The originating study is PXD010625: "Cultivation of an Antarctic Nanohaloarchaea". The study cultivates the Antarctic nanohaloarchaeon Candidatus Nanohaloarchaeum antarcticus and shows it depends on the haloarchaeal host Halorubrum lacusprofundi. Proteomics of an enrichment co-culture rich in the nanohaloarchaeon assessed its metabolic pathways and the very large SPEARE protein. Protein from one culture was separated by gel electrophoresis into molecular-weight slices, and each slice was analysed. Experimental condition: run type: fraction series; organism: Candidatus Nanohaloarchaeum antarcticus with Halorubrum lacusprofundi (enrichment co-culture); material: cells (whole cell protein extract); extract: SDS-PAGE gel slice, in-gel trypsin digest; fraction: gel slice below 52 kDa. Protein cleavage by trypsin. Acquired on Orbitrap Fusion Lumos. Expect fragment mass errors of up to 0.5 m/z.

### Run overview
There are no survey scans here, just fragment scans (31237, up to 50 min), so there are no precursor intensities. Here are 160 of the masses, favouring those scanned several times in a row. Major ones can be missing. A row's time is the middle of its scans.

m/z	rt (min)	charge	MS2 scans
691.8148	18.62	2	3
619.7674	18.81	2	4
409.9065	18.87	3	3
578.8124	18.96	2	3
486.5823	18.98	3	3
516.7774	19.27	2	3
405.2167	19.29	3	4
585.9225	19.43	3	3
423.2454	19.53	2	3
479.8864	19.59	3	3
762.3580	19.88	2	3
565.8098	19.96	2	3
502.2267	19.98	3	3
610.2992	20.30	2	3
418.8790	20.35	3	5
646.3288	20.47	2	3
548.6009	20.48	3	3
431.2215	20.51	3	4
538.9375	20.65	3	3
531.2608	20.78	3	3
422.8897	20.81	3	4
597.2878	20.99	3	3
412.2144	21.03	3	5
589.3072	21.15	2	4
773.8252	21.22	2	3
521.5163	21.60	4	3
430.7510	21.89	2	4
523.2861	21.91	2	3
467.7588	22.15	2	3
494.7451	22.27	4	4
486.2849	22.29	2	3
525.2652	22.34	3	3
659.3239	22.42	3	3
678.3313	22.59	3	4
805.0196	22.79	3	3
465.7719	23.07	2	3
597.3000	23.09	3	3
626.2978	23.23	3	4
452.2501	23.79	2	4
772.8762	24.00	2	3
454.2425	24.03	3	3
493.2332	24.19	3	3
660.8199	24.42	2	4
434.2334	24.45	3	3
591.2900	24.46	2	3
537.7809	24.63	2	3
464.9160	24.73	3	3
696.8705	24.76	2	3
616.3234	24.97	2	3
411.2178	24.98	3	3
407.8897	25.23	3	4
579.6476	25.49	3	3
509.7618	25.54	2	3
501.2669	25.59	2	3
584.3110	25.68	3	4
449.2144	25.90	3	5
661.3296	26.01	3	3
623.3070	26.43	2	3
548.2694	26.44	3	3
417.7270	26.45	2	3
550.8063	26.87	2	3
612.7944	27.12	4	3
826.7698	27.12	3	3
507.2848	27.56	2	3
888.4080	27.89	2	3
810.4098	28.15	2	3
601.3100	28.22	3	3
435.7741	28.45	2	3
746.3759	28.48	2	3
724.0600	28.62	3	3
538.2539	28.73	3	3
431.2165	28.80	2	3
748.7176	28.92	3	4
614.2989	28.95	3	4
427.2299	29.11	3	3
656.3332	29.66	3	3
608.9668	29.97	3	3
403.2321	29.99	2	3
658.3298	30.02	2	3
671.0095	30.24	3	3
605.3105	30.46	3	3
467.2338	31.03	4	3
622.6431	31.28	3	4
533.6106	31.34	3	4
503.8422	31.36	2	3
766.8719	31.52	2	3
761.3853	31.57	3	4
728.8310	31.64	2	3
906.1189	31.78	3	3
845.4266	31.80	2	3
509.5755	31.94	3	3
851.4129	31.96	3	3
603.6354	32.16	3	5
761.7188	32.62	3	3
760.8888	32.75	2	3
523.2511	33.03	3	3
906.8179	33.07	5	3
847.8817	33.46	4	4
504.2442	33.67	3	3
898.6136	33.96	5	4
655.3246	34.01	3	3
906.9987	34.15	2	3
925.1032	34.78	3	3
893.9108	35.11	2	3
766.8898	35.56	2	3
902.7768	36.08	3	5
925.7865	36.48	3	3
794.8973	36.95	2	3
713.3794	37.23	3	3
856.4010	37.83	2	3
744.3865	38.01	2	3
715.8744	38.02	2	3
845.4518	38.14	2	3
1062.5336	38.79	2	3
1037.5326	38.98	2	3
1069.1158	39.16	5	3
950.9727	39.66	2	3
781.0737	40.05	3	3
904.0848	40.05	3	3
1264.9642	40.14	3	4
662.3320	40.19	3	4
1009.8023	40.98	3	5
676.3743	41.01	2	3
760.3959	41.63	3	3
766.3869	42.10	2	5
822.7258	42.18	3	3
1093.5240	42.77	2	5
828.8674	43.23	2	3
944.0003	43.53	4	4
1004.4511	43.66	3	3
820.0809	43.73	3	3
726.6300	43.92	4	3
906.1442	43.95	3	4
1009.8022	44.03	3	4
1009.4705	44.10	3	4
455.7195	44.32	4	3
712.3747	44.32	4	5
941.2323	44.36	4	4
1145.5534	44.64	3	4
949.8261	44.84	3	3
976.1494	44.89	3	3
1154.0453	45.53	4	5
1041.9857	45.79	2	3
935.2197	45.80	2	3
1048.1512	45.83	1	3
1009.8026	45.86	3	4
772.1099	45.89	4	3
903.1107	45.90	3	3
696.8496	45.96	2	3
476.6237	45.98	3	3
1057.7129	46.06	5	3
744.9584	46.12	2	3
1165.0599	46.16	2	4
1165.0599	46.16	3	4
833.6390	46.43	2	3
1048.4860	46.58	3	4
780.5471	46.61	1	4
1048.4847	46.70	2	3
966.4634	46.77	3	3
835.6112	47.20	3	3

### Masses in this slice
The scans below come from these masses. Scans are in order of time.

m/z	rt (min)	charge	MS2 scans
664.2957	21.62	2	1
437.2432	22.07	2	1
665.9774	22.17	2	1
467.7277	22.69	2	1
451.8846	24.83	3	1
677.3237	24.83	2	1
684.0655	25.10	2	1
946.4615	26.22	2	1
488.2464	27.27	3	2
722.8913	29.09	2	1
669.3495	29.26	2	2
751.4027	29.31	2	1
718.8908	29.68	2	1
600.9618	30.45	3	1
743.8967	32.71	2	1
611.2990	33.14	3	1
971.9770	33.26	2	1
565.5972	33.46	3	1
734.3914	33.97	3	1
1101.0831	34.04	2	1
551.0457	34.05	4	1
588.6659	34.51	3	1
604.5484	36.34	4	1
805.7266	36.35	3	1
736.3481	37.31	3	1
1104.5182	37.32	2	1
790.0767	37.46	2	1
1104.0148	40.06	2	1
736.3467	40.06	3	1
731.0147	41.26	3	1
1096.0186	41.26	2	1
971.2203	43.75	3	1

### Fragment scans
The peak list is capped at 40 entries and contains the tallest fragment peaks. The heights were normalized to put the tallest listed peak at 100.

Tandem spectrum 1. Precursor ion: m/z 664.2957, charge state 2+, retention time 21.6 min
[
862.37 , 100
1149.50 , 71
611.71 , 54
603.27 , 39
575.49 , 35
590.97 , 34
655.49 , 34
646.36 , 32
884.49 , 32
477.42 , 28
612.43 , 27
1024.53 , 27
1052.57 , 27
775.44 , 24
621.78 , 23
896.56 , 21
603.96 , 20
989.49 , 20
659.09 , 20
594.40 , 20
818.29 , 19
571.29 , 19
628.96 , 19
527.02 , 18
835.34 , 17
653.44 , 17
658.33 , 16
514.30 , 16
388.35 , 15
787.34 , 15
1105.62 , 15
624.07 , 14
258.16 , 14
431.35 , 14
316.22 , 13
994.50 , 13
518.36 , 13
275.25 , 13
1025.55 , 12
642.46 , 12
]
Possible peptides: unidentified

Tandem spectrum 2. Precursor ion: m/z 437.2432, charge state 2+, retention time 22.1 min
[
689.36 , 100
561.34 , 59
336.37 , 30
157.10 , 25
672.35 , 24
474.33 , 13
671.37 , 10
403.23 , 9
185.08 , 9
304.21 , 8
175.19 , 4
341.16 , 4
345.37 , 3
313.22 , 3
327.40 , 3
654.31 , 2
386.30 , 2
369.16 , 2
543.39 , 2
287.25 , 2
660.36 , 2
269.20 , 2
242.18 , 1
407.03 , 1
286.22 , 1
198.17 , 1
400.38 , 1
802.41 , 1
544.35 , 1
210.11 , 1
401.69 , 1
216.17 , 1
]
Possible peptides:
1. AIQSAVER - 0.99
Fragment annotation: y_1 = 175.19, y_2 = 304.21, y_3 = 403.23, y_4 = 474.33, y_5 = 561.34, y_6 = 689.36, y_6²⁺ = 345.37, b_2 = 185.08, b_3 = 313.22, y_3-NH3 = 386.30, y_6-NH3 = 672.35, y_6-H2O²⁺ = 336.37, y_1-H2O or a_2 = 157.10, y_6-H2O or a_7 = 671.37

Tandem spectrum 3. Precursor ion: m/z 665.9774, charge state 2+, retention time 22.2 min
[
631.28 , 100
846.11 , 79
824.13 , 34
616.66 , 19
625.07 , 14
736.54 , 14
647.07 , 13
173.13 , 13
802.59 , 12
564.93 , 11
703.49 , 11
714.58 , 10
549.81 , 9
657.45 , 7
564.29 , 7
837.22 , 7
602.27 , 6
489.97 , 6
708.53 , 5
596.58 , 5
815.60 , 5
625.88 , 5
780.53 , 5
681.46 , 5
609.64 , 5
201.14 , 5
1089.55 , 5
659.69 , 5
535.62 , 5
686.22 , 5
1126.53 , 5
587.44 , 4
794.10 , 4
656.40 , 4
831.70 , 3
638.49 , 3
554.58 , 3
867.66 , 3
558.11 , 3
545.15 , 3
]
Possible peptides: no confident match

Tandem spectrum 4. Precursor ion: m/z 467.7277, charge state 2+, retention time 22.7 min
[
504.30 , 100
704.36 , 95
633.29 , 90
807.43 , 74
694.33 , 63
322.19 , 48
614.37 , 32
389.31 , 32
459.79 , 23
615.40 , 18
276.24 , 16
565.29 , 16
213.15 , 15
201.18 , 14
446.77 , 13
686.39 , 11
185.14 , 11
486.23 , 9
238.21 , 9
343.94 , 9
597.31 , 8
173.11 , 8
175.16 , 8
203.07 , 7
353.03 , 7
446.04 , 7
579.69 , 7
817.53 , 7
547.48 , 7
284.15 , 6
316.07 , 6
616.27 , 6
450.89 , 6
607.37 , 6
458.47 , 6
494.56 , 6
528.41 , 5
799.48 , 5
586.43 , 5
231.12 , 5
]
Possible peptides:
1. ETAEDLTR - 0.99
Fragment annotation: y_1 = 175.16, y_2 = 276.24, y_3 = 389.31, y_4 = 504.30, y_5 = 633.29, y_6 = 704.36, b_2 = 231.12, y_4-H2O = 486.23, y_6-H2O = 686.39, y_6-H2O²⁺ = 343.94, b_2-H2O = 213.15, b_3-H2O = 284.15, a_2 = 203.07

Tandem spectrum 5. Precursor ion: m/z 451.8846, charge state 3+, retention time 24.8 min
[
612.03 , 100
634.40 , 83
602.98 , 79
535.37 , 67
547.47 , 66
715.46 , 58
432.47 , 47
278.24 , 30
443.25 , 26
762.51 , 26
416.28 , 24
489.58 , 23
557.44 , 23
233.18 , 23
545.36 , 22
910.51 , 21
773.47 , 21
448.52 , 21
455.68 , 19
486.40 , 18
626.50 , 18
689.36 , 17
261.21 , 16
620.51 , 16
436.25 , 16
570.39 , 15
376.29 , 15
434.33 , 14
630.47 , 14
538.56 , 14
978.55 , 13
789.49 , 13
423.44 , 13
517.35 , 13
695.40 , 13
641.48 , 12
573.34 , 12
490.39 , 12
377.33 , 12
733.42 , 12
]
Possible peptides:
1. MEDDTKVSAVMK - 0.99
Fragment annotation: y_2 = 278.24, y_3 = 377.33, y_5 = 535.37, y_6 = 634.40, y_7 = 762.51, y_8²⁺ = 432.47, y_9 = 978.55, y_10²⁺ = 547.47, y_11²⁺ = 612.03, b_2 = 261.21, b_3 = 376.29, b_9²⁺ = 489.58, y_5-H2O = 517.35, y_8-H2O²⁺ = 423.44, y_11-H2O²⁺ = 602.98, a_2 = 233.18

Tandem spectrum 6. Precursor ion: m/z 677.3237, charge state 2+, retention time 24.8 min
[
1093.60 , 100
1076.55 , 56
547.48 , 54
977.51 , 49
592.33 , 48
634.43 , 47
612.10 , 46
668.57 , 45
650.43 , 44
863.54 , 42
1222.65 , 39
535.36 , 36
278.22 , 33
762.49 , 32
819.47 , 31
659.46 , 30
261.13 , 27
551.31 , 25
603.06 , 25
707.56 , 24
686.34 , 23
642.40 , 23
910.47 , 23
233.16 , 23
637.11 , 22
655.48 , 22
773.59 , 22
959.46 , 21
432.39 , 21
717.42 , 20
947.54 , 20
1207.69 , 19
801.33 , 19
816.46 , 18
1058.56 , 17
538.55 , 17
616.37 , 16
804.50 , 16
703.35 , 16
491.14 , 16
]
The same neutral mass as scan 5, at another charge and at about the same time. Shared peaks include scan 5's b_2, y_2, y_5, y_6, y_7, y_8²⁺, y_10²⁺ and y_11²⁺.
Possible peptides:
1. MEDDTKVSAVMK - 0.99
Fragment annotation: y_2 = 278.22, y_5 = 535.36, y_6 = 634.43, y_7 = 762.49, y_8 = 863.54, y_8²⁺ = 432.39, y_10 = 1093.60, y_10²⁺ = 547.48, y_11 = 1222.65, y_11²⁺ = 612.10, b_2 = 261.13, b_4 = 491.14, b_5 = 592.33, b_7 = 819.47, b_9 = 977.51, b_10 = 1076.55, b_11 = 1207.69, y_6-H2O = 616.37, y_11-H2O²⁺ = 603.06, b_6-NH3 = 703.35, b_7-H2O = 801.33, b_9-H2O = 959.46, b_10-H2O = 1058.56, a_2 = 233.16, prec-H2O²⁺ = 668.57

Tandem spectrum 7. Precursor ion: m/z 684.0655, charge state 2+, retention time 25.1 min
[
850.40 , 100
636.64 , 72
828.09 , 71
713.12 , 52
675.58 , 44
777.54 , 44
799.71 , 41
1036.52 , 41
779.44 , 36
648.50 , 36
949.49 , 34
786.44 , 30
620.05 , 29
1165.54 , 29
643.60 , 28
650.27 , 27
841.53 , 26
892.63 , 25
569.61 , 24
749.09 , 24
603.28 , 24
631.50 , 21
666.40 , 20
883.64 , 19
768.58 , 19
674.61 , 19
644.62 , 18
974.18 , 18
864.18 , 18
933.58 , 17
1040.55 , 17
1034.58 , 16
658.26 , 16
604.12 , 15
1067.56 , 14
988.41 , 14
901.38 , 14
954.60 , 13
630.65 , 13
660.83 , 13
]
Possible peptides: unknown

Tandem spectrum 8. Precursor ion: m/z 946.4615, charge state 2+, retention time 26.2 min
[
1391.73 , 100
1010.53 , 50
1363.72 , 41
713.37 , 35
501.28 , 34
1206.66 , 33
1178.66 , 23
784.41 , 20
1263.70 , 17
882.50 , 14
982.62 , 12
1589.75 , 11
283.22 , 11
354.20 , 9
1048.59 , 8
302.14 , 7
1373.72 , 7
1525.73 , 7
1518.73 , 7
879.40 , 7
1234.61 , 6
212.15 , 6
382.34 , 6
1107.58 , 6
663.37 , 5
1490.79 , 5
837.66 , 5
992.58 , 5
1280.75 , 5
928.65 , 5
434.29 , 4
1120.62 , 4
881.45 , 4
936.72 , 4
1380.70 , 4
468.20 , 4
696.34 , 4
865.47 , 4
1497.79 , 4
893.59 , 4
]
Possible peptides:
1. RAIEAGDAPEPVGQPNAAE - 0.99
Fragment annotation: y_5 = 501.28, y_9 = 882.50, b_7 = 713.37, b_8 = 784.41, b_9 = 881.45, b_10 = 1010.53, b_11 = 1107.58, b_12 = 1206.66, b_13 = 1263.70, b_14 = 1391.73, y_9-NH3 = 865.47, b_7-NH3 = 696.34, b_10-H2O = 992.58, b_14-H2O = 1373.72, a_10 = 982.62, a_12 = 1178.66, a_14 = 1363.72

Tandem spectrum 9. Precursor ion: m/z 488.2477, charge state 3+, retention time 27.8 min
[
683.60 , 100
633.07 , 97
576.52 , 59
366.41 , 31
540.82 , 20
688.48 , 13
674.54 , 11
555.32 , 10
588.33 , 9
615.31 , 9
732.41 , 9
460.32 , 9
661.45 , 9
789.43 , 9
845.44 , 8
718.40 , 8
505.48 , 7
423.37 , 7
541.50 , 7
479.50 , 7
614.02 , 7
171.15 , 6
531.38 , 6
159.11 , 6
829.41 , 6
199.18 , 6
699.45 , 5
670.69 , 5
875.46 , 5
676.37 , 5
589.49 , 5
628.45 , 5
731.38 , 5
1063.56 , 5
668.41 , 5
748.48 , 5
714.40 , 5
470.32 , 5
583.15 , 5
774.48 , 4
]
Possible peptides:
1. PTLAAYDVGDRER - 0.99
Fragment annotation: y_3 = 460.32, y_6 = 731.38, y_6²⁺ = 366.41, y_8²⁺ = 505.48, y_9²⁺ = 540.82, y_10²⁺ = 576.52, y_11²⁺ = 633.07, y_12²⁺ = 683.60, b_2 = 199.18, b_7 = 732.41, y_5-NH3 = 615.31, y_7-NH3 = 829.41, y_9-NH3 = 1063.56, y_12-H2O²⁺ = 674.54, a_2 = 171.15

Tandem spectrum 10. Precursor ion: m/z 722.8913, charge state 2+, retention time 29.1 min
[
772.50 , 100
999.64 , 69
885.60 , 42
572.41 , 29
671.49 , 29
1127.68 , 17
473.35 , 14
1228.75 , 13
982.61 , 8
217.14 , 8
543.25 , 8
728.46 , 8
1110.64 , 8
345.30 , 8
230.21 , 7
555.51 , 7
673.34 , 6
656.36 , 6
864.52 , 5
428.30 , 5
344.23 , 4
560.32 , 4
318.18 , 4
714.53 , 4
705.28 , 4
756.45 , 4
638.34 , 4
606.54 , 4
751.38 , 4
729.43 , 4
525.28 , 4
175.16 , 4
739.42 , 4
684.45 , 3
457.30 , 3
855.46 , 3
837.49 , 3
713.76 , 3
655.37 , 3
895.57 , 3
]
Possible peptides:
1. SETQNLTVVQAVR - 0.99
Fragment annotation: y_1 = 175.16, y_3 = 345.30, y_4 = 473.35, y_5 = 572.41, y_6 = 671.49, y_7 = 772.50, y_8 = 885.60, y_9 = 999.64, y_10 = 1127.68, y_11 = 1228.75, b_2 = 217.14, b_3 = 318.18, b_5 = 560.32, b_6 = 673.34, y_9-NH3 = 982.61, y_10-NH3 = 1110.64, b_4-H2O = 428.30, b_5-NH3 = 543.25, b_6-H2O = 655.37, b_6-NH3 = 656.36, b_7-H2O = 756.45, b_8-H2O = 855.46

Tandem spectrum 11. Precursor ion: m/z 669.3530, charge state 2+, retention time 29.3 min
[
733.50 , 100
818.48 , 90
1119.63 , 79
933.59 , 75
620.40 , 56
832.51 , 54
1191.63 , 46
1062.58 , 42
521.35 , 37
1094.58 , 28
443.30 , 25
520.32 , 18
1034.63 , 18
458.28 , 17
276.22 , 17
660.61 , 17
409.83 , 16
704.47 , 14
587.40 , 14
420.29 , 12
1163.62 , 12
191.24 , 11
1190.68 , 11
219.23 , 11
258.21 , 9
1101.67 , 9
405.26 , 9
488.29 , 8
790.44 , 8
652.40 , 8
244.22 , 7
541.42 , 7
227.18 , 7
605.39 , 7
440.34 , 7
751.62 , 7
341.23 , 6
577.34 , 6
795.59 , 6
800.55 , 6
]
Possible peptides:
1. FAGETVIVTGSTR - 0.90
Fragment annotation: y_4 = 420.29, y_5 = 521.35, y_6 = 620.40, y_7 = 733.50, y_8 = 832.51, y_9 = 933.59, y_10 = 1062.58, y_11 = 1119.63, y_12 = 1190.68, b_2 = 219.23, b_4 = 405.26, b_6 = 605.39, b_12 = 1163.62, y_9-H2O²⁺ = 458.28, y_11-H2O = 1101.67, b_5-H2O = 488.29, b_8-NH3 = 800.55, a_2 = 191.24, a_6 = 577.34, a_11 = 1034.63, b_3-H2O or y_2-H2O = 258.21, y_2 or b_3 = 276.22, prec-H2O²⁺ = 660.61

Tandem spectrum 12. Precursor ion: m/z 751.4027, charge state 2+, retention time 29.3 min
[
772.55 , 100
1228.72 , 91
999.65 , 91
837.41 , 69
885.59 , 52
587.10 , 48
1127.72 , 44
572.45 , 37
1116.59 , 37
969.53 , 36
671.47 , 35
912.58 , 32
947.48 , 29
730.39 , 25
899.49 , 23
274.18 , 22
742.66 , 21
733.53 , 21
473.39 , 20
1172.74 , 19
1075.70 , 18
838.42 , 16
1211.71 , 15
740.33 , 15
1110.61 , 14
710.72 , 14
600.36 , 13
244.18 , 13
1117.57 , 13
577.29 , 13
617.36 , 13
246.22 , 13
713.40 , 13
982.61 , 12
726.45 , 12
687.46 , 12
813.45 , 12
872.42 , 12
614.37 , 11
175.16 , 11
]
Relative to scan 10, the neutral mass is about 57.02 Da heavier. The peaks in common include that scan's y_4, y_5, y_6, y_7, y_8, y_9, y_10 and y_11. Moved by the same mass: scan 10's b_5 to 617.36, b_6 to 730.39.
Possible peptides:
1. SE(+57.02)TQNLTVVQAVR - 0.60
2. (+57.02)-SETQNLTVVQAVR - 0.10
3. other - 0.30
These differ only in where the modification sits.
Fragment annotation, assuming the first: y_1 = 175.16, y_4 = 473.39, y_5 = 572.45, y_6 = 671.47, y_7 = 772.55, y_8 = 885.59, y_9 = 999.65, y_10 = 1127.72, y_11 = 1228.72, b_5 = 617.36, b_6 = 730.39, y_9-NH3 = 982.61, y_10-NH3 = 1110.61, b_5-NH3 = 600.36, b_6-NH3 = 713.40, b_7-H2O = 813.45, b_8-H2O = 912.58, a_2 = 246.22, b_2 or y_2 = 274.18, y_11-NH3 or b_11-NH3 = 1211.71, prec-H2O²⁺ = 742.66

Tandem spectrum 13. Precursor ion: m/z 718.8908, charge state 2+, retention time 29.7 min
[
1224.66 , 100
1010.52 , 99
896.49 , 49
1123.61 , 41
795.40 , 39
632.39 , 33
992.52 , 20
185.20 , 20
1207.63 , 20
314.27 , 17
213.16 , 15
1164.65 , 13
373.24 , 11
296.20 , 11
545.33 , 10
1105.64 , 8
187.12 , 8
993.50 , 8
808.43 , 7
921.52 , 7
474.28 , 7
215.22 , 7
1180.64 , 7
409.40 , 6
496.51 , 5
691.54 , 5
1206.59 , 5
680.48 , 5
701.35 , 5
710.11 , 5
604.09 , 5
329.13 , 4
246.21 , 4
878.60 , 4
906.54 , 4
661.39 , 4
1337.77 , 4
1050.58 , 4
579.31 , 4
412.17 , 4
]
Possible peptides:
1. VITLNTYSATPTR - 0.99
Fragment annotation: y_3 = 373.24, y_4 = 474.28, y_5 = 545.33, y_6 = 632.39, y_7 = 795.40, y_8 = 896.49, y_9 = 1010.52, y_10 = 1123.61, y_11 = 1224.66, y_12 = 1337.77, b_2 = 213.16, b_3 = 314.27, y_8-H2O = 878.60, y_9-H2O = 992.52, y_10-H2O = 1105.64, y_11-H2O = 1206.59, y_11-NH3 = 1207.63, b_3-H2O = 296.20, b_4-H2O = 409.40, a_2 = 185.20, prec-H2O²⁺ = 710.11

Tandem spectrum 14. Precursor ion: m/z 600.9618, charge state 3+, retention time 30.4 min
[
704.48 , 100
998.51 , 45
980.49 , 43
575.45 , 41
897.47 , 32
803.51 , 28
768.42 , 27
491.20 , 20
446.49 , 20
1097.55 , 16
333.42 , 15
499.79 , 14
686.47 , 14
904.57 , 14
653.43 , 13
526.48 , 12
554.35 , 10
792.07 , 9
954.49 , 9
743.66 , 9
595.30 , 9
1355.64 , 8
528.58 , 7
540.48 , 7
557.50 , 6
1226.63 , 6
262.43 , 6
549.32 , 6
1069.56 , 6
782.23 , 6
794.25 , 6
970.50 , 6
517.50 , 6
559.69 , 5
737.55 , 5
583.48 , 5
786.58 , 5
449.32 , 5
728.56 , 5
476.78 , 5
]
Possible peptides:
1. ANRPDVDETVEEIASR - 0.99
Fragment annotation: y_2 = 262.43, y_3 = 333.42, y_4 = 446.49, y_5 = 575.45, y_6 = 704.48, y_7 = 803.51, y_8 = 904.57, y_9²⁺ = 517.50, b_5 = 554.35, b_6 = 653.43, b_7 = 768.42, b_8 = 897.47, b_8²⁺ = 449.32, b_9 = 998.51, b_9²⁺ = 499.79, b_10 = 1097.55, b_10²⁺ = 549.32, b_11 = 1226.63, b_12 = 1355.64, y_5-H2O = 557.50, y_6-H2O = 686.47, y_7-NH3 = 786.58, b_9-H2O = 980.49, b_10-H2O²⁺ = 540.48, b_9-H2O²⁺ or b_9-NH3²⁺ = 491.20, prec-H2O³⁺ = 595.30

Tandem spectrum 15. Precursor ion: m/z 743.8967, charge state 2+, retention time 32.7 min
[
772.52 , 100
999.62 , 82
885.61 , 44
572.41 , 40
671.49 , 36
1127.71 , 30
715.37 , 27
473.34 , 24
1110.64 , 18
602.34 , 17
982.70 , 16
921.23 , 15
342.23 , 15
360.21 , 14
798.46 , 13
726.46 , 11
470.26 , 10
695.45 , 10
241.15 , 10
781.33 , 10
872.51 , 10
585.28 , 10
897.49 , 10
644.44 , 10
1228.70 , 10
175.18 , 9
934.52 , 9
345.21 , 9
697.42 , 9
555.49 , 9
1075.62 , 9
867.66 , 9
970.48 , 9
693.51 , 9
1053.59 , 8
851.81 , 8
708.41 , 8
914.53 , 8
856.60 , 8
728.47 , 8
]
Against scan 10, this peptide measures about 42.01 Da heavier. The peaks in common include scan 10's y_4, y_5, y_6, y_7, y_8, y_9, y_10 and y_11. Moved by the same mass: scan 10's b_3 to 360.21, b_5 to 602.34, b_6 to 715.37.
Possible peptides:
1. (+42.01)-SETQNLTVVQAVR - 0.99
Fragment annotation: y_1 = 175.18, y_3 = 345.21, y_4 = 473.34, y_5 = 572.41, y_6 = 671.49, y_7 = 772.52, y_8 = 885.61, y_9 = 999.62, y_10 = 1127.71, y_11 = 1228.70, b_3 = 360.21, b_5 = 602.34, b_6 = 715.37, y_8-H2O = 867.66, y_9-NH3 = 982.70, y_10-NH3 = 1110.64, b_2-H2O = 241.15, b_3-H2O = 342.23, b_4-H2O = 470.26, b_5-NH3 = 585.28, b_6-H2O = 697.42, b_7-H2O = 798.46, b_8-H2O = 897.49, y_10-H2O²⁺ or y_5-NH3 = 555.49

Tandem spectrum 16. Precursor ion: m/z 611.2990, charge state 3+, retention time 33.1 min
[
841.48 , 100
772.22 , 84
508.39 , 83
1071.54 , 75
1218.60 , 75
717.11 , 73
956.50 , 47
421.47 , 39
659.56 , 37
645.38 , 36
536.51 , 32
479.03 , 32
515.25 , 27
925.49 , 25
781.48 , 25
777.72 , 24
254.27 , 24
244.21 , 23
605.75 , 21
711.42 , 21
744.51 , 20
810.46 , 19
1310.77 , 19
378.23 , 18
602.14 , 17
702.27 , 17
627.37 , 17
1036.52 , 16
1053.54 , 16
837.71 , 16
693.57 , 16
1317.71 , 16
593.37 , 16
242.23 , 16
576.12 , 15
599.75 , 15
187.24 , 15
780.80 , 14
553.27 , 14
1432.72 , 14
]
Possible peptides:
1. GTLQDVFDDPVHPYTK - 0.99
Fragment annotation: y_4 = 508.39, y_5 = 645.38, y_6 = 744.51, y_7 = 841.48, y_7²⁺ = 421.47, y_8 = 956.50, y_8²⁺ = 479.03, y_9 = 1071.54, y_9²⁺ = 536.51, y_10 = 1218.60, y_11 = 1317.71, y_11²⁺ = 659.56, y_12 = 1432.72, y_12²⁺ = 717.11, y_13²⁺ = 780.80, y_14²⁺ = 837.71, b_5 = 515.25, b_13²⁺ = 711.42, y_5-H2O = 627.37, y_9-H2O = 1053.54, b_3-H2O = 254.27, b_13-H2O²⁺ = 702.27, a_3 = 244.21

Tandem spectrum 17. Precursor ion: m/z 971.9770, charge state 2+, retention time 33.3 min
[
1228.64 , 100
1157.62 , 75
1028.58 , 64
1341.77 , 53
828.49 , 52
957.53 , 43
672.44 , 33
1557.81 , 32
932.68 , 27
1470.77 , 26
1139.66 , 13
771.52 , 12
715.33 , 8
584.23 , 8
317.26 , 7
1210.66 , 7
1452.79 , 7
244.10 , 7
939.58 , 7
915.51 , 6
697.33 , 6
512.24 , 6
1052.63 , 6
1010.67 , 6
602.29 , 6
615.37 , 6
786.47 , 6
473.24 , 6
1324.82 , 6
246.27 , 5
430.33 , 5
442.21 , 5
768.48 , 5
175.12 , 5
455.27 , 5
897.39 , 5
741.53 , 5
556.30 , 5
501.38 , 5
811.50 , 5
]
Possible peptides:
1. DAGADGDALEAVVDRVVDR - 0.75
2. other - 0.25
Fragment annotation: y_1 = 175.12, y_8 = 957.53, y_9 = 1028.58, y_10 = 1157.62, y_12 = 1341.77, b_3 = 244.10, b_5 = 430.33, b_7 = 602.29, b_9 = 786.47, b_10 = 915.51, y_6-H2O = 741.53, y_8-H2O = 939.58, y_9-H2O = 1010.67, y_10-H2O = 1139.66, y_12-NH3 = 1324.82, b_7-H2O = 584.23, b_10-H2O = 897.39

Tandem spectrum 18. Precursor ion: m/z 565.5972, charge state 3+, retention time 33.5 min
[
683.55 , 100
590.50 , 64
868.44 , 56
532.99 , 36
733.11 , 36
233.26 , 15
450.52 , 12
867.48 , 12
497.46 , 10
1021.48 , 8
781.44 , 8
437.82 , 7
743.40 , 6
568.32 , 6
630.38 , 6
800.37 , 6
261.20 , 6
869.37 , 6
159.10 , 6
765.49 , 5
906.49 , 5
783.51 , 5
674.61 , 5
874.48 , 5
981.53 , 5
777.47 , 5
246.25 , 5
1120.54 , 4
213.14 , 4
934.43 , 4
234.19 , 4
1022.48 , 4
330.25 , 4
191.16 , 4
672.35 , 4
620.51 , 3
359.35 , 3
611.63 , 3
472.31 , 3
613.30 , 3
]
Possible peptides:
1. ETVWDAFEERGEAR - 0.99
Fragment annotation: y_2 = 246.25, y_6²⁺ = 359.35, y_8²⁺ = 497.46, y_9²⁺ = 532.99, y_10²⁺ = 590.50, y_11²⁺ = 683.55, y_12²⁺ = 733.11, y_13²⁺ = 783.51, b_3 = 330.25, b_2-H2O = 213.14, b_5-H2O = 613.30, imm(W) = 159.10

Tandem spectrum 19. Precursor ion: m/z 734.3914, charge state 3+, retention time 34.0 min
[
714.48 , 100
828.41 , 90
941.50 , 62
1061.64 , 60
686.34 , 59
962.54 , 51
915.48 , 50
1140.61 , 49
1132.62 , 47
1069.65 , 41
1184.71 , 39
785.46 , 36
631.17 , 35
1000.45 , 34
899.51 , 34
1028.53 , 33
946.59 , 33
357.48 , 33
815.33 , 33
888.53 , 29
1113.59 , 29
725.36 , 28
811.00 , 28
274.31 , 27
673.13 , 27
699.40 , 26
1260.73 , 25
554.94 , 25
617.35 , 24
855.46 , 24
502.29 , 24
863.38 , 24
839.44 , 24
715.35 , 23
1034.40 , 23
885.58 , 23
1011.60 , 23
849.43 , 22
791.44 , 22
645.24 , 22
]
Possible peptides:
1. KKVDSAADFVAQLNPDIDVR - 0.99
Fragment annotation: y_2 = 274.31, y_4 = 502.29, y_5 = 617.35, y_6 = 714.48, y_7 = 828.41, y_8 = 941.50, y_9 = 1069.65, y_10 = 1140.61, b_8 = 815.33, b_9 = 962.54, b_10 = 1061.64, b_11 = 1132.62, b_12 = 1260.73, b_12²⁺ = 631.17, y_6 13C = 715.35

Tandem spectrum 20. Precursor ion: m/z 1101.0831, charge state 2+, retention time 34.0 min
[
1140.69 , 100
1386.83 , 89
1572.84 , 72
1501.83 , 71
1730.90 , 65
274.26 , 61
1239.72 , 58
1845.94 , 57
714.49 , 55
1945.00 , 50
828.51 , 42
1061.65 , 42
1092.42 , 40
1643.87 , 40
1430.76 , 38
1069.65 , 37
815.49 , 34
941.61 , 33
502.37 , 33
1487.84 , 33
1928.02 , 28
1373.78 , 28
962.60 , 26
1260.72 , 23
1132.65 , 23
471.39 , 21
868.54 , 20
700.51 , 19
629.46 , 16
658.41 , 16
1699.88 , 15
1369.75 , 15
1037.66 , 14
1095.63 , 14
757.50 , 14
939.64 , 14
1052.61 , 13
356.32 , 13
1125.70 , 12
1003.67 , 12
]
The same neutral mass as scan 19, in a different charge state and at about the same time. Recurring here: scan 19's b_12, y_2, y_4, y_6, y_7, y_8, y_9 and y_10.
Possible peptides:
1. KKVDSAADFVAQLNPDIDVR - 0.99
Fragment annotation: y_2 = 274.26, y_4 = 502.37, y_6 = 714.49, y_7 = 828.51, y_8 = 941.61, y_9 = 1069.65, y_10 = 1140.69, y_11 = 1239.72, y_12 = 1386.83, y_13 = 1501.83, y_14 = 1572.84, y_15 = 1643.87, y_16 = 1730.90, y_17 = 1845.94, y_18 = 1945.00, b_3 = 356.32, b_4 = 471.39, b_6 = 629.46, b_7 = 700.51, b_8 = 815.49, b_9 = 962.60, b_10 = 1061.65, b_11 = 1132.65, b_12 = 1260.72, b_13 = 1373.78, b_14 = 1487.84, b_16 = 1699.88, b_18 = 1928.02, y_9-NH3 = 1052.61, y_12-NH3 = 1369.75, prec-H2O²⁺ = 1092.42

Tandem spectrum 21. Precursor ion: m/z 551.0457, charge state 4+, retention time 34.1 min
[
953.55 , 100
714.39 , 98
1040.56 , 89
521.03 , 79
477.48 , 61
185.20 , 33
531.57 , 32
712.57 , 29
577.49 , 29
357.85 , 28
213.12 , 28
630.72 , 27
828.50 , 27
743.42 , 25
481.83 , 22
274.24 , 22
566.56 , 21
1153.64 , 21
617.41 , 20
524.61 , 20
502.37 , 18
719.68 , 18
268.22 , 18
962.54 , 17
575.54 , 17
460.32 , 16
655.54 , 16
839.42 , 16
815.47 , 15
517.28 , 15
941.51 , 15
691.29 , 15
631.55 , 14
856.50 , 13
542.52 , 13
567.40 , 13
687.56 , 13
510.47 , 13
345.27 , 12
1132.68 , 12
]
The same neutral mass as scan 19, in a different charge state and at about the same time. Recurring here: scan 19's b_9, b_11, y_2, y_4, y_5, y_6, y_7 and y_8.
Possible peptides:
1. KKVDSAADFVAQLNPDIDVR - 0.99
Fragment annotation: y_2 = 274.24, y_4 = 502.37, y_5 = 617.41, y_6 = 714.39, y_6²⁺ = 357.85, y_7 = 828.50, y_8 = 941.51, b_8 = 815.47, b_9 = 962.54, b_9²⁺ = 481.83, b_10²⁺ = 531.57, b_11 = 1132.68, b_13²⁺ = 687.56

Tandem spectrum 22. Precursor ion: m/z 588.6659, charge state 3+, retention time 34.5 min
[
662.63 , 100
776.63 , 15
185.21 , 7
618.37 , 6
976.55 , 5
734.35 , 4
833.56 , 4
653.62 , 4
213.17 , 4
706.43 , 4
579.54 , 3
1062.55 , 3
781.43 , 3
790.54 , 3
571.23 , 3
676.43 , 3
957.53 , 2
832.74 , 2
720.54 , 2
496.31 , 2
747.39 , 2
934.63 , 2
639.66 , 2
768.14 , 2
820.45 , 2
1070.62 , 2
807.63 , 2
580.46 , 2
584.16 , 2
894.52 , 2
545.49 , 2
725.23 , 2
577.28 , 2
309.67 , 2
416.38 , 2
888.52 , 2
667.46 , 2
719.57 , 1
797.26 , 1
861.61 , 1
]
Possible peptides:
1. VILDPRLPIEPTMNR - 0.99
Fragment annotation: y_5 = 618.37, y_6 = 747.39, y_8 = 957.53, y_9 = 1070.62, y_11²⁺ = 662.63, y_13²⁺ = 776.63, b_2 = 213.17, b_7 = 807.63, y_11-H2O²⁺ = 653.62, b_6-H2O = 676.43, b_7-NH3 = 790.54, a_2 = 185.21

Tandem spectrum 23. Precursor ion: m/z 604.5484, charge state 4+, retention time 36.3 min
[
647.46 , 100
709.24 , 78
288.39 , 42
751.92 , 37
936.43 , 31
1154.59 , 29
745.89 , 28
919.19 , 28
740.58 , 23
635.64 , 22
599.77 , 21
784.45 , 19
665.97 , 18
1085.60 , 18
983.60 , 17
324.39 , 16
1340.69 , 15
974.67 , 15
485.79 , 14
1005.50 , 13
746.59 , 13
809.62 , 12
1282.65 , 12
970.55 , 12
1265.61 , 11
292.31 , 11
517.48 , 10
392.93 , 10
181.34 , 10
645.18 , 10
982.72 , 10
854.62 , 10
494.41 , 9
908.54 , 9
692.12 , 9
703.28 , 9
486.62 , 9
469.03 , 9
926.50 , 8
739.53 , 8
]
Possible peptides:
1. YQETREEPLAIDWHPFDLR - 0.99
Fragment annotation: y_2 = 288.39, y_5 = 647.46, y_5²⁺ = 324.39, y_6 = 784.45, y_6²⁺ = 392.93, y_7 = 970.55, y_7²⁺ = 485.79, y_8 = 1085.60, y_9²⁺ = 599.77, y_10²⁺ = 635.64, y_11²⁺ = 692.12, y_12²⁺ = 740.58, b_2 = 292.31, b_7 = 936.43, b_7²⁺ = 469.03, b_8²⁺ = 517.48, a_8 = 1005.50, b_11²⁺ or y_16³⁺ = 665.97

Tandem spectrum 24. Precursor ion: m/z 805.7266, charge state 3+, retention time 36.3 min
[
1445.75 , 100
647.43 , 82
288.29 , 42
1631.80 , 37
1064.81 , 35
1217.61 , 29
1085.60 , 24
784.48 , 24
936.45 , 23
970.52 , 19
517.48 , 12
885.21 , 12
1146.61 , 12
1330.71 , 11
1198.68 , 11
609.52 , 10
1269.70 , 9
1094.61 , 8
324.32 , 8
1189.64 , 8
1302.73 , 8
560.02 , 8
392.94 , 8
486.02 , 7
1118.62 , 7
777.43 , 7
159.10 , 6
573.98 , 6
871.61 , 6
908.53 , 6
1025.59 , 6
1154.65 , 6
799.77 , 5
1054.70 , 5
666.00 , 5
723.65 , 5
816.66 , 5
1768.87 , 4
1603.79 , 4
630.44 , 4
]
The same neutral mass as scan 23, in a different charge state and at about the same time. Recurring here: that scan's y_2, y_5, y_5²⁺, y_6, y_6²⁺, y_7, y_7²⁺ and y_8.
Possible peptides:
1. YQETREEPLAIDWHPFDLR - 0.99
Fragment annotation: y_2 = 288.29, y_5 = 647.43, y_5²⁺ = 324.32, y_6 = 784.48, y_6²⁺ = 392.94, y_7 = 970.52, y_7²⁺ = 486.02, y_8 = 1085.60, y_9 = 1198.68, y_10 = 1269.70, b_7 = 936.45, b_8²⁺ = 517.48, b_9 = 1146.61, b_9²⁺ = 573.98, b_10 = 1217.61, b_10²⁺ = 609.52, b_11 = 1330.71, b_12 = 1445.75, b_12²⁺ = 723.65, b_13 = 1631.80, b_13²⁺ = 816.66, b_14 = 1768.87, b_14²⁺ = 885.21, b_17²⁺ = 1064.81, y_5-NH3 = 630.44, a_7 = 908.53, a_10 = 1189.64, a_11 = 1302.73, a_13 = 1603.79, prec-H2O³⁺ = 799.77, imm(W) = 159.10

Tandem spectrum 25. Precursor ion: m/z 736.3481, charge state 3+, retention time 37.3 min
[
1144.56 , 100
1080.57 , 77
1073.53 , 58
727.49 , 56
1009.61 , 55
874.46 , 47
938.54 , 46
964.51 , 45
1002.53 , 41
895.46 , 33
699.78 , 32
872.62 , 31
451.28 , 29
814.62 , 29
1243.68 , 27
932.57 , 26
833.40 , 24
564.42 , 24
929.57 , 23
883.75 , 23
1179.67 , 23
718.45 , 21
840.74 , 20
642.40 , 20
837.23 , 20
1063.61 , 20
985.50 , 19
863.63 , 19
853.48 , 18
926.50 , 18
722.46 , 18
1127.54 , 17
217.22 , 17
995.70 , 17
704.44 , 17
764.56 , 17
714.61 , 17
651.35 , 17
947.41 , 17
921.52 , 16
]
Possible peptides:
1. IMDGSFANQVAAQM(+15.99)YLFER - 0.99
Fragment annotation: y_3 = 451.28, y_4 = 564.42, y_5 = 727.49, y_6 = 874.46, y_7 = 1002.53, y_8 = 1073.53, y_9 = 1144.56, y_10 = 1243.68, b_6 = 651.35, b_7 = 722.46, b_9 = 964.51, b_10 = 1063.61, y_7-NH3 = 985.50, y_9-NH3 = 1127.54, b_7-H2O = 704.44, b_9-NH3 = 947.41, a_2 = 217.22

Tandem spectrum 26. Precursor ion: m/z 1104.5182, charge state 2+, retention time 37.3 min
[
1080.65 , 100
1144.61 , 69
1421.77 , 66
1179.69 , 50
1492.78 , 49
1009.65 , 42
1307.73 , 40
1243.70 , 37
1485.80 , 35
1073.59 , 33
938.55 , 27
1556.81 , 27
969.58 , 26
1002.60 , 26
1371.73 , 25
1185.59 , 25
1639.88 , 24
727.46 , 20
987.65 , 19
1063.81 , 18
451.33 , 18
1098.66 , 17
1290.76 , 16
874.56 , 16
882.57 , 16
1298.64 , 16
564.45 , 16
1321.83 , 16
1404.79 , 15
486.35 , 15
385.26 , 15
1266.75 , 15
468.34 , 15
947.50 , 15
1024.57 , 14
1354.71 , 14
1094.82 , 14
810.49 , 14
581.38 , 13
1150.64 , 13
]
Possible peptides:
1. IMDGSFANQVAAQM(+15.99)YLFER with an M+1 precursor - 0.99
Fragment annotation: y_3 = 451.33, y_4 = 564.45, y_5 = 727.46, y_6 = 874.56, y_7 = 1002.60, y_8 = 1073.59, y_9 = 1144.61, y_10 = 1243.70, y_11 = 1371.73, y_12 = 1485.80, y_13 = 1556.81, y_11-NH3 = 1354.71, b_5-H2O = 486.35, b_9-NH3 = 947.50

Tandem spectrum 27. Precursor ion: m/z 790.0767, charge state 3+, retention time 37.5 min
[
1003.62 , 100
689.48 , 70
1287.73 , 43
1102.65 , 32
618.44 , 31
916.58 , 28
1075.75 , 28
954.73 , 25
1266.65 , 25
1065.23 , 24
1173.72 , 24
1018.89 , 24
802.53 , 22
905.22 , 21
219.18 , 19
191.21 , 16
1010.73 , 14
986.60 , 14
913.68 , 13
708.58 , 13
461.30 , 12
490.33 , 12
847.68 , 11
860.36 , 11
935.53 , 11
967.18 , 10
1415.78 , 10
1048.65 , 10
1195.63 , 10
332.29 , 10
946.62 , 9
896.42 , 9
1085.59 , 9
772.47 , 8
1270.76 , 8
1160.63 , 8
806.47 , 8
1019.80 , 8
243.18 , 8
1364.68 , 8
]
Possible peptides:
1. AFLEVDDYKNAVSNLAQTTLR - 0.99
Fragment annotation: y_4 = 490.33, y_5 = 618.44, y_6 = 689.48, y_7 = 802.53, y_8 = 916.58, y_9 = 1003.62, y_10 = 1102.65, y_11 = 1173.72, y_12 = 1287.73, y_13 = 1415.78, y_13²⁺ = 708.58, y_15²⁺ = 847.68, y_16²⁺ = 905.22, y_17²⁺ = 954.73, y_18²⁺ = 1018.89, y_19²⁺ = 1075.75, b_2 = 219.18, b_3 = 332.29, b_4 = 461.30, b_10 = 1195.63, b_11 = 1266.65, y_9-NH3 = 986.60, y_12-NH3 = 1270.76, b_7-H2O = 772.47, b_8-H2O = 935.53, a_2 = 191.21

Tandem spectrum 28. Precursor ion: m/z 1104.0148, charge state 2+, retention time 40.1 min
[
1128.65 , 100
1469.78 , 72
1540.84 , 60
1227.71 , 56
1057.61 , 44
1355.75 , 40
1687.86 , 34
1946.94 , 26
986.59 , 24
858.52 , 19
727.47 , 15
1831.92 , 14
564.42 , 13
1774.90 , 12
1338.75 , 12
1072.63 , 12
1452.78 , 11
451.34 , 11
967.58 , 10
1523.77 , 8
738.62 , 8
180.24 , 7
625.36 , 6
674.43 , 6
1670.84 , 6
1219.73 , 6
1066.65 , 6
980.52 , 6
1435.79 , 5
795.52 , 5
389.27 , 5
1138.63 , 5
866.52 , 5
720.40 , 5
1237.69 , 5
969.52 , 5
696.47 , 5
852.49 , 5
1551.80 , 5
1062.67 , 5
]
The same neutral mass as scan 25, in a different charge state, but 3 min later. A modification may sit on another residue here, which would move the fragments between the two sites. The peaks in common include that scan's y_3, y_4 and y_5.
Possible peptides:
1. IM(+15.99)DGSFANQVAAQMYLFER - 0.99
Fragment annotation: y_3 = 451.34, y_4 = 564.42, y_5 = 727.47, y_6 = 858.52, y_7 = 986.59, y_8 = 1057.61, y_9 = 1128.65, y_10 = 1227.71, y_11 = 1355.75, y_12 = 1469.78, y_13 = 1540.84, y_14 = 1687.86, y_15 = 1774.90, y_16 = 1831.92, y_17 = 1946.94, b_8 = 852.49, b_9 = 980.52, y_7-NH3 = 969.52, y_11-NH3 = 1338.75, y_13-NH3 = 1523.77, y_14-NH3 = 1670.84, b_7-H2O = 720.40, b_10-NH3 = 1062.67, y_12-NH3 or a_14 = 1452.78

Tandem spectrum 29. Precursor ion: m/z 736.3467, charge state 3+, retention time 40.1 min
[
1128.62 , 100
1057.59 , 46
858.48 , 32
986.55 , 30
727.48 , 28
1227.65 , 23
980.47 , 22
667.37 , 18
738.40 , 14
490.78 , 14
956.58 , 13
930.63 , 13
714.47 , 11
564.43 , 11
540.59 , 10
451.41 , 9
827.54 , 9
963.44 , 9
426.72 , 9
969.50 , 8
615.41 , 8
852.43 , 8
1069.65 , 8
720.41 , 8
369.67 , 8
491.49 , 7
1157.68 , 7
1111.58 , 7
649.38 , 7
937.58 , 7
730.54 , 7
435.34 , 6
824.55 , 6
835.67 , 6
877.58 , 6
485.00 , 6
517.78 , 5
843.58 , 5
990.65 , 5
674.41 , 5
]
Same neutral mass as scan 28, at another charge and at about the same time. Recurring here: that scan's y_3, y_4, y_5, y_6, y_7, y_8, y_9 and y_10.
Possible peptides:
1. IM(+15.99)DGSFANQVAAQMYLFER - 0.99
Fragment annotation: y_3 = 451.41, y_4 = 564.43, y_5 = 727.48, y_6 = 858.48, y_7 = 986.55, y_8 = 1057.59, y_9 = 1128.62, y_10 = 1227.65, b_6 = 667.37, b_7 = 738.40, b_8 = 852.43, b_8²⁺ = 426.72, b_9 = 980.47, b_9²⁺ = 490.78, b_10²⁺ = 540.59, y_7-NH3 = 969.50, y_9-NH3 = 1111.58, y_14-H2O²⁺ = 835.67, b_6-H2O = 649.38, b_7-H2O = 720.41, b_9-NH3 = 963.44, prec-H2O³⁺ = 730.54

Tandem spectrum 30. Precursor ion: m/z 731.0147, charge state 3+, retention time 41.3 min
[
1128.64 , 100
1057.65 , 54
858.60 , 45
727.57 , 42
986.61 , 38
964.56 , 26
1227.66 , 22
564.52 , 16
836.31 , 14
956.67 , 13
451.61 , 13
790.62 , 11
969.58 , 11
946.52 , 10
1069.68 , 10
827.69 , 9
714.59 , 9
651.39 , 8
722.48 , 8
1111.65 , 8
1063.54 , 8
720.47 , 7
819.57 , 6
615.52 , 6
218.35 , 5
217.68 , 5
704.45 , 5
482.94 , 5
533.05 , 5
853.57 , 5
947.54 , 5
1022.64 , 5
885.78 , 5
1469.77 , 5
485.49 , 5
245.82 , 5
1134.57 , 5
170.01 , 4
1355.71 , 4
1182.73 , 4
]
Against scan 28, the neutral mass is about 15.99 Da lighter. Recurring here: scan 28's y_5, y_6, y_7, y_8, y_9, y_10, y_11 and y_12. Moved by the same mass: scan 28's b_9 to 964.56.
Possible peptides:
1. IMDGSFANQVAAQMYLFER - 0.99
Fragment annotation: y_3 = 451.61, y_4 = 564.52, y_5 = 727.57, y_6 = 858.60, y_7 = 986.61, y_8 = 1057.65, y_9 = 1128.64, y_10 = 1227.66, y_11 = 1355.71, y_12 = 1469.77, b_6 = 651.39, b_7 = 722.48, b_9 = 964.56, b_9²⁺ = 482.94, b_10 = 1063.54, b_11 = 1134.57, y_7-NH3 = 969.58, y_9-NH3 = 1111.65, b_7-H2O = 704.45, b_8-NH3 = 819.57, b_9-H2O = 946.52, b_8 or y_14-NH3²⁺ = 836.31

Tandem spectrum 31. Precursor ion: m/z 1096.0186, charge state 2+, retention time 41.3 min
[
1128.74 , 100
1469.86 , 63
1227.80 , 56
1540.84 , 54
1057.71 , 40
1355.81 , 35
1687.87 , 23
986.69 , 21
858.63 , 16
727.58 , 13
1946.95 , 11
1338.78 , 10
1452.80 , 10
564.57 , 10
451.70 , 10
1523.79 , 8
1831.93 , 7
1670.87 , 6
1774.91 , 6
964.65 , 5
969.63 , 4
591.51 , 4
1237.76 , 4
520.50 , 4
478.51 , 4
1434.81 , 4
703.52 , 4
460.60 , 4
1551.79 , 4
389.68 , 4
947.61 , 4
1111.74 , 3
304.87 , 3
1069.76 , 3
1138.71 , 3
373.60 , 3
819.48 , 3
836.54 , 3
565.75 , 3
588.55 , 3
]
The same neutral mass as scan 30, in a different charge state and at about the same time. Shared peaks include scan 30's y_5, y_6, y_7, y_8, y_9, y_10, y_11 and y_12.
Possible peptides:
1. IMDGSFANQVAAQMYLFER - 0.99
Fragment annotation: y_4 = 564.57, y_5 = 727.58, y_6 = 858.63, y_7 = 986.69, y_8 = 1057.71, y_9 = 1128.74, y_10 = 1227.80, y_11 = 1355.81, y_12 = 1469.86, y_13 = 1540.84, y_14 = 1687.87, y_15 = 1774.91, y_16 = 1831.93, y_17 = 1946.95, b_8 = 836.54, b_9 = 964.65, y_7-NH3 = 969.63, y_9-NH3 = 1111.74, y_11-NH3 = 1338.78, y_12-NH3 = 1452.80, y_13-NH3 = 1523.79, y_14-NH3 = 1670.87, b_8-NH3 = 819.48, b_9-NH3 = 947.61, y_4 13C = 565.75

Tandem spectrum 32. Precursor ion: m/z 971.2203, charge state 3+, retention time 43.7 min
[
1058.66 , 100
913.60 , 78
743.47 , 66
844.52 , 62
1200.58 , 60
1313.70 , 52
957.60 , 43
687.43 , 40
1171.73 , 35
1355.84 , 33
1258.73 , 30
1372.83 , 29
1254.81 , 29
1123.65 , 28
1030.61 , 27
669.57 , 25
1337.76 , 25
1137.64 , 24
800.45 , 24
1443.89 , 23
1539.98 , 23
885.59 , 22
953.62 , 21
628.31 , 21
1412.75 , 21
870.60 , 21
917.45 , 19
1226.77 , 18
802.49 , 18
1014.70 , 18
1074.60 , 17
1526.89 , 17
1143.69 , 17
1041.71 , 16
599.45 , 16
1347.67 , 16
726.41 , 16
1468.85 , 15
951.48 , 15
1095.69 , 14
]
Possible peptides:
1. MRVIVGSGLPLMTLANSITLTPGTLTVR - 0.99
Fragment annotation: y_8 = 844.52, y_9 = 957.60, y_10 = 1058.66, y_11 = 1171.73, y_12 = 1258.73, y_13 = 1372.83, y_14 = 1443.89, y_18²⁺ = 951.48, b_5 = 599.45, b_8 = 800.45, b_9 = 913.60, b_11 = 1123.65, b_12 = 1254.81, b_13 = 1355.84, b_14 = 1468.85, b_15 = 1539.98, y_10-NH3 = 1041.71, b_13-H2O = 1337.76, a_9 = 885.59, a_11 = 1095.69, a_12 = 1226.77, y_7 or b_7 = 743.47

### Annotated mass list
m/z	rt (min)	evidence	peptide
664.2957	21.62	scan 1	unassigned
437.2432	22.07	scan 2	AIQSAVER
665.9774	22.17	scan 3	unassigned
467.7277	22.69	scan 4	ETAEDLTR
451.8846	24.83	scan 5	MEDDTKVSAVMK
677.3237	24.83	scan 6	MEDDTKVSAVMK
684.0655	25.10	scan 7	unassigned
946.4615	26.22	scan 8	RAIEAGDAPEPVGQPNAAE
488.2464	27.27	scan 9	PTLAAYDVGDRER
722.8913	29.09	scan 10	SETQNLTVVQAVR
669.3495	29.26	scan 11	FAGETVIVTGSTR
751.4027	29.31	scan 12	SE(+57.02)TQNLTVVQAVR (uncertain)
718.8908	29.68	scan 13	VITLNTYSATPTR
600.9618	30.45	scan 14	ANRPDVDETVEEIASR
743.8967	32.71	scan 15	(+42.01)-SETQNLTVVQAVR
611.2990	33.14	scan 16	GTLQDVFDDPVHPYTK
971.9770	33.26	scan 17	DAGADGDALEAVVDRVVDR (uncertain)
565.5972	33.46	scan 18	ETVWDAFEERGEAR
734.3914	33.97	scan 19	KKVDSAADFVAQLNPDIDVR
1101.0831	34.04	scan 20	KKVDSAADFVAQLNPDIDVR
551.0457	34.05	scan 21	KKVDSAADFVAQLNPDIDVR
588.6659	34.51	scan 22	VILDPRLPIEPTMNR
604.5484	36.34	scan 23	YQETREEPLAIDWHPFDLR
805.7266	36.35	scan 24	YQETREEPLAIDWHPFDLR
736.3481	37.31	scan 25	IMDGSFANQVAAQM(+15.99)YLFER
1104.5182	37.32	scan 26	IMDGSFANQVAAQM(+15.99)YLFER with an M+1 precursor
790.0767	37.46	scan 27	AFLEVDDYKNAVSNLAQTTLR
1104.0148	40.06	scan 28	IM(+15.99)DGSFANQVAAQMYLFER
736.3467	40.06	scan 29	IM(+15.99)DGSFANQVAAQMYLFER
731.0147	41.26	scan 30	IMDGSFANQVAAQMYLFER
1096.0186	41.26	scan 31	IMDGSFANQVAAQMYLFER
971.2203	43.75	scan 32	MRVIVGSGLPLMTLANSITLTPGTLTVR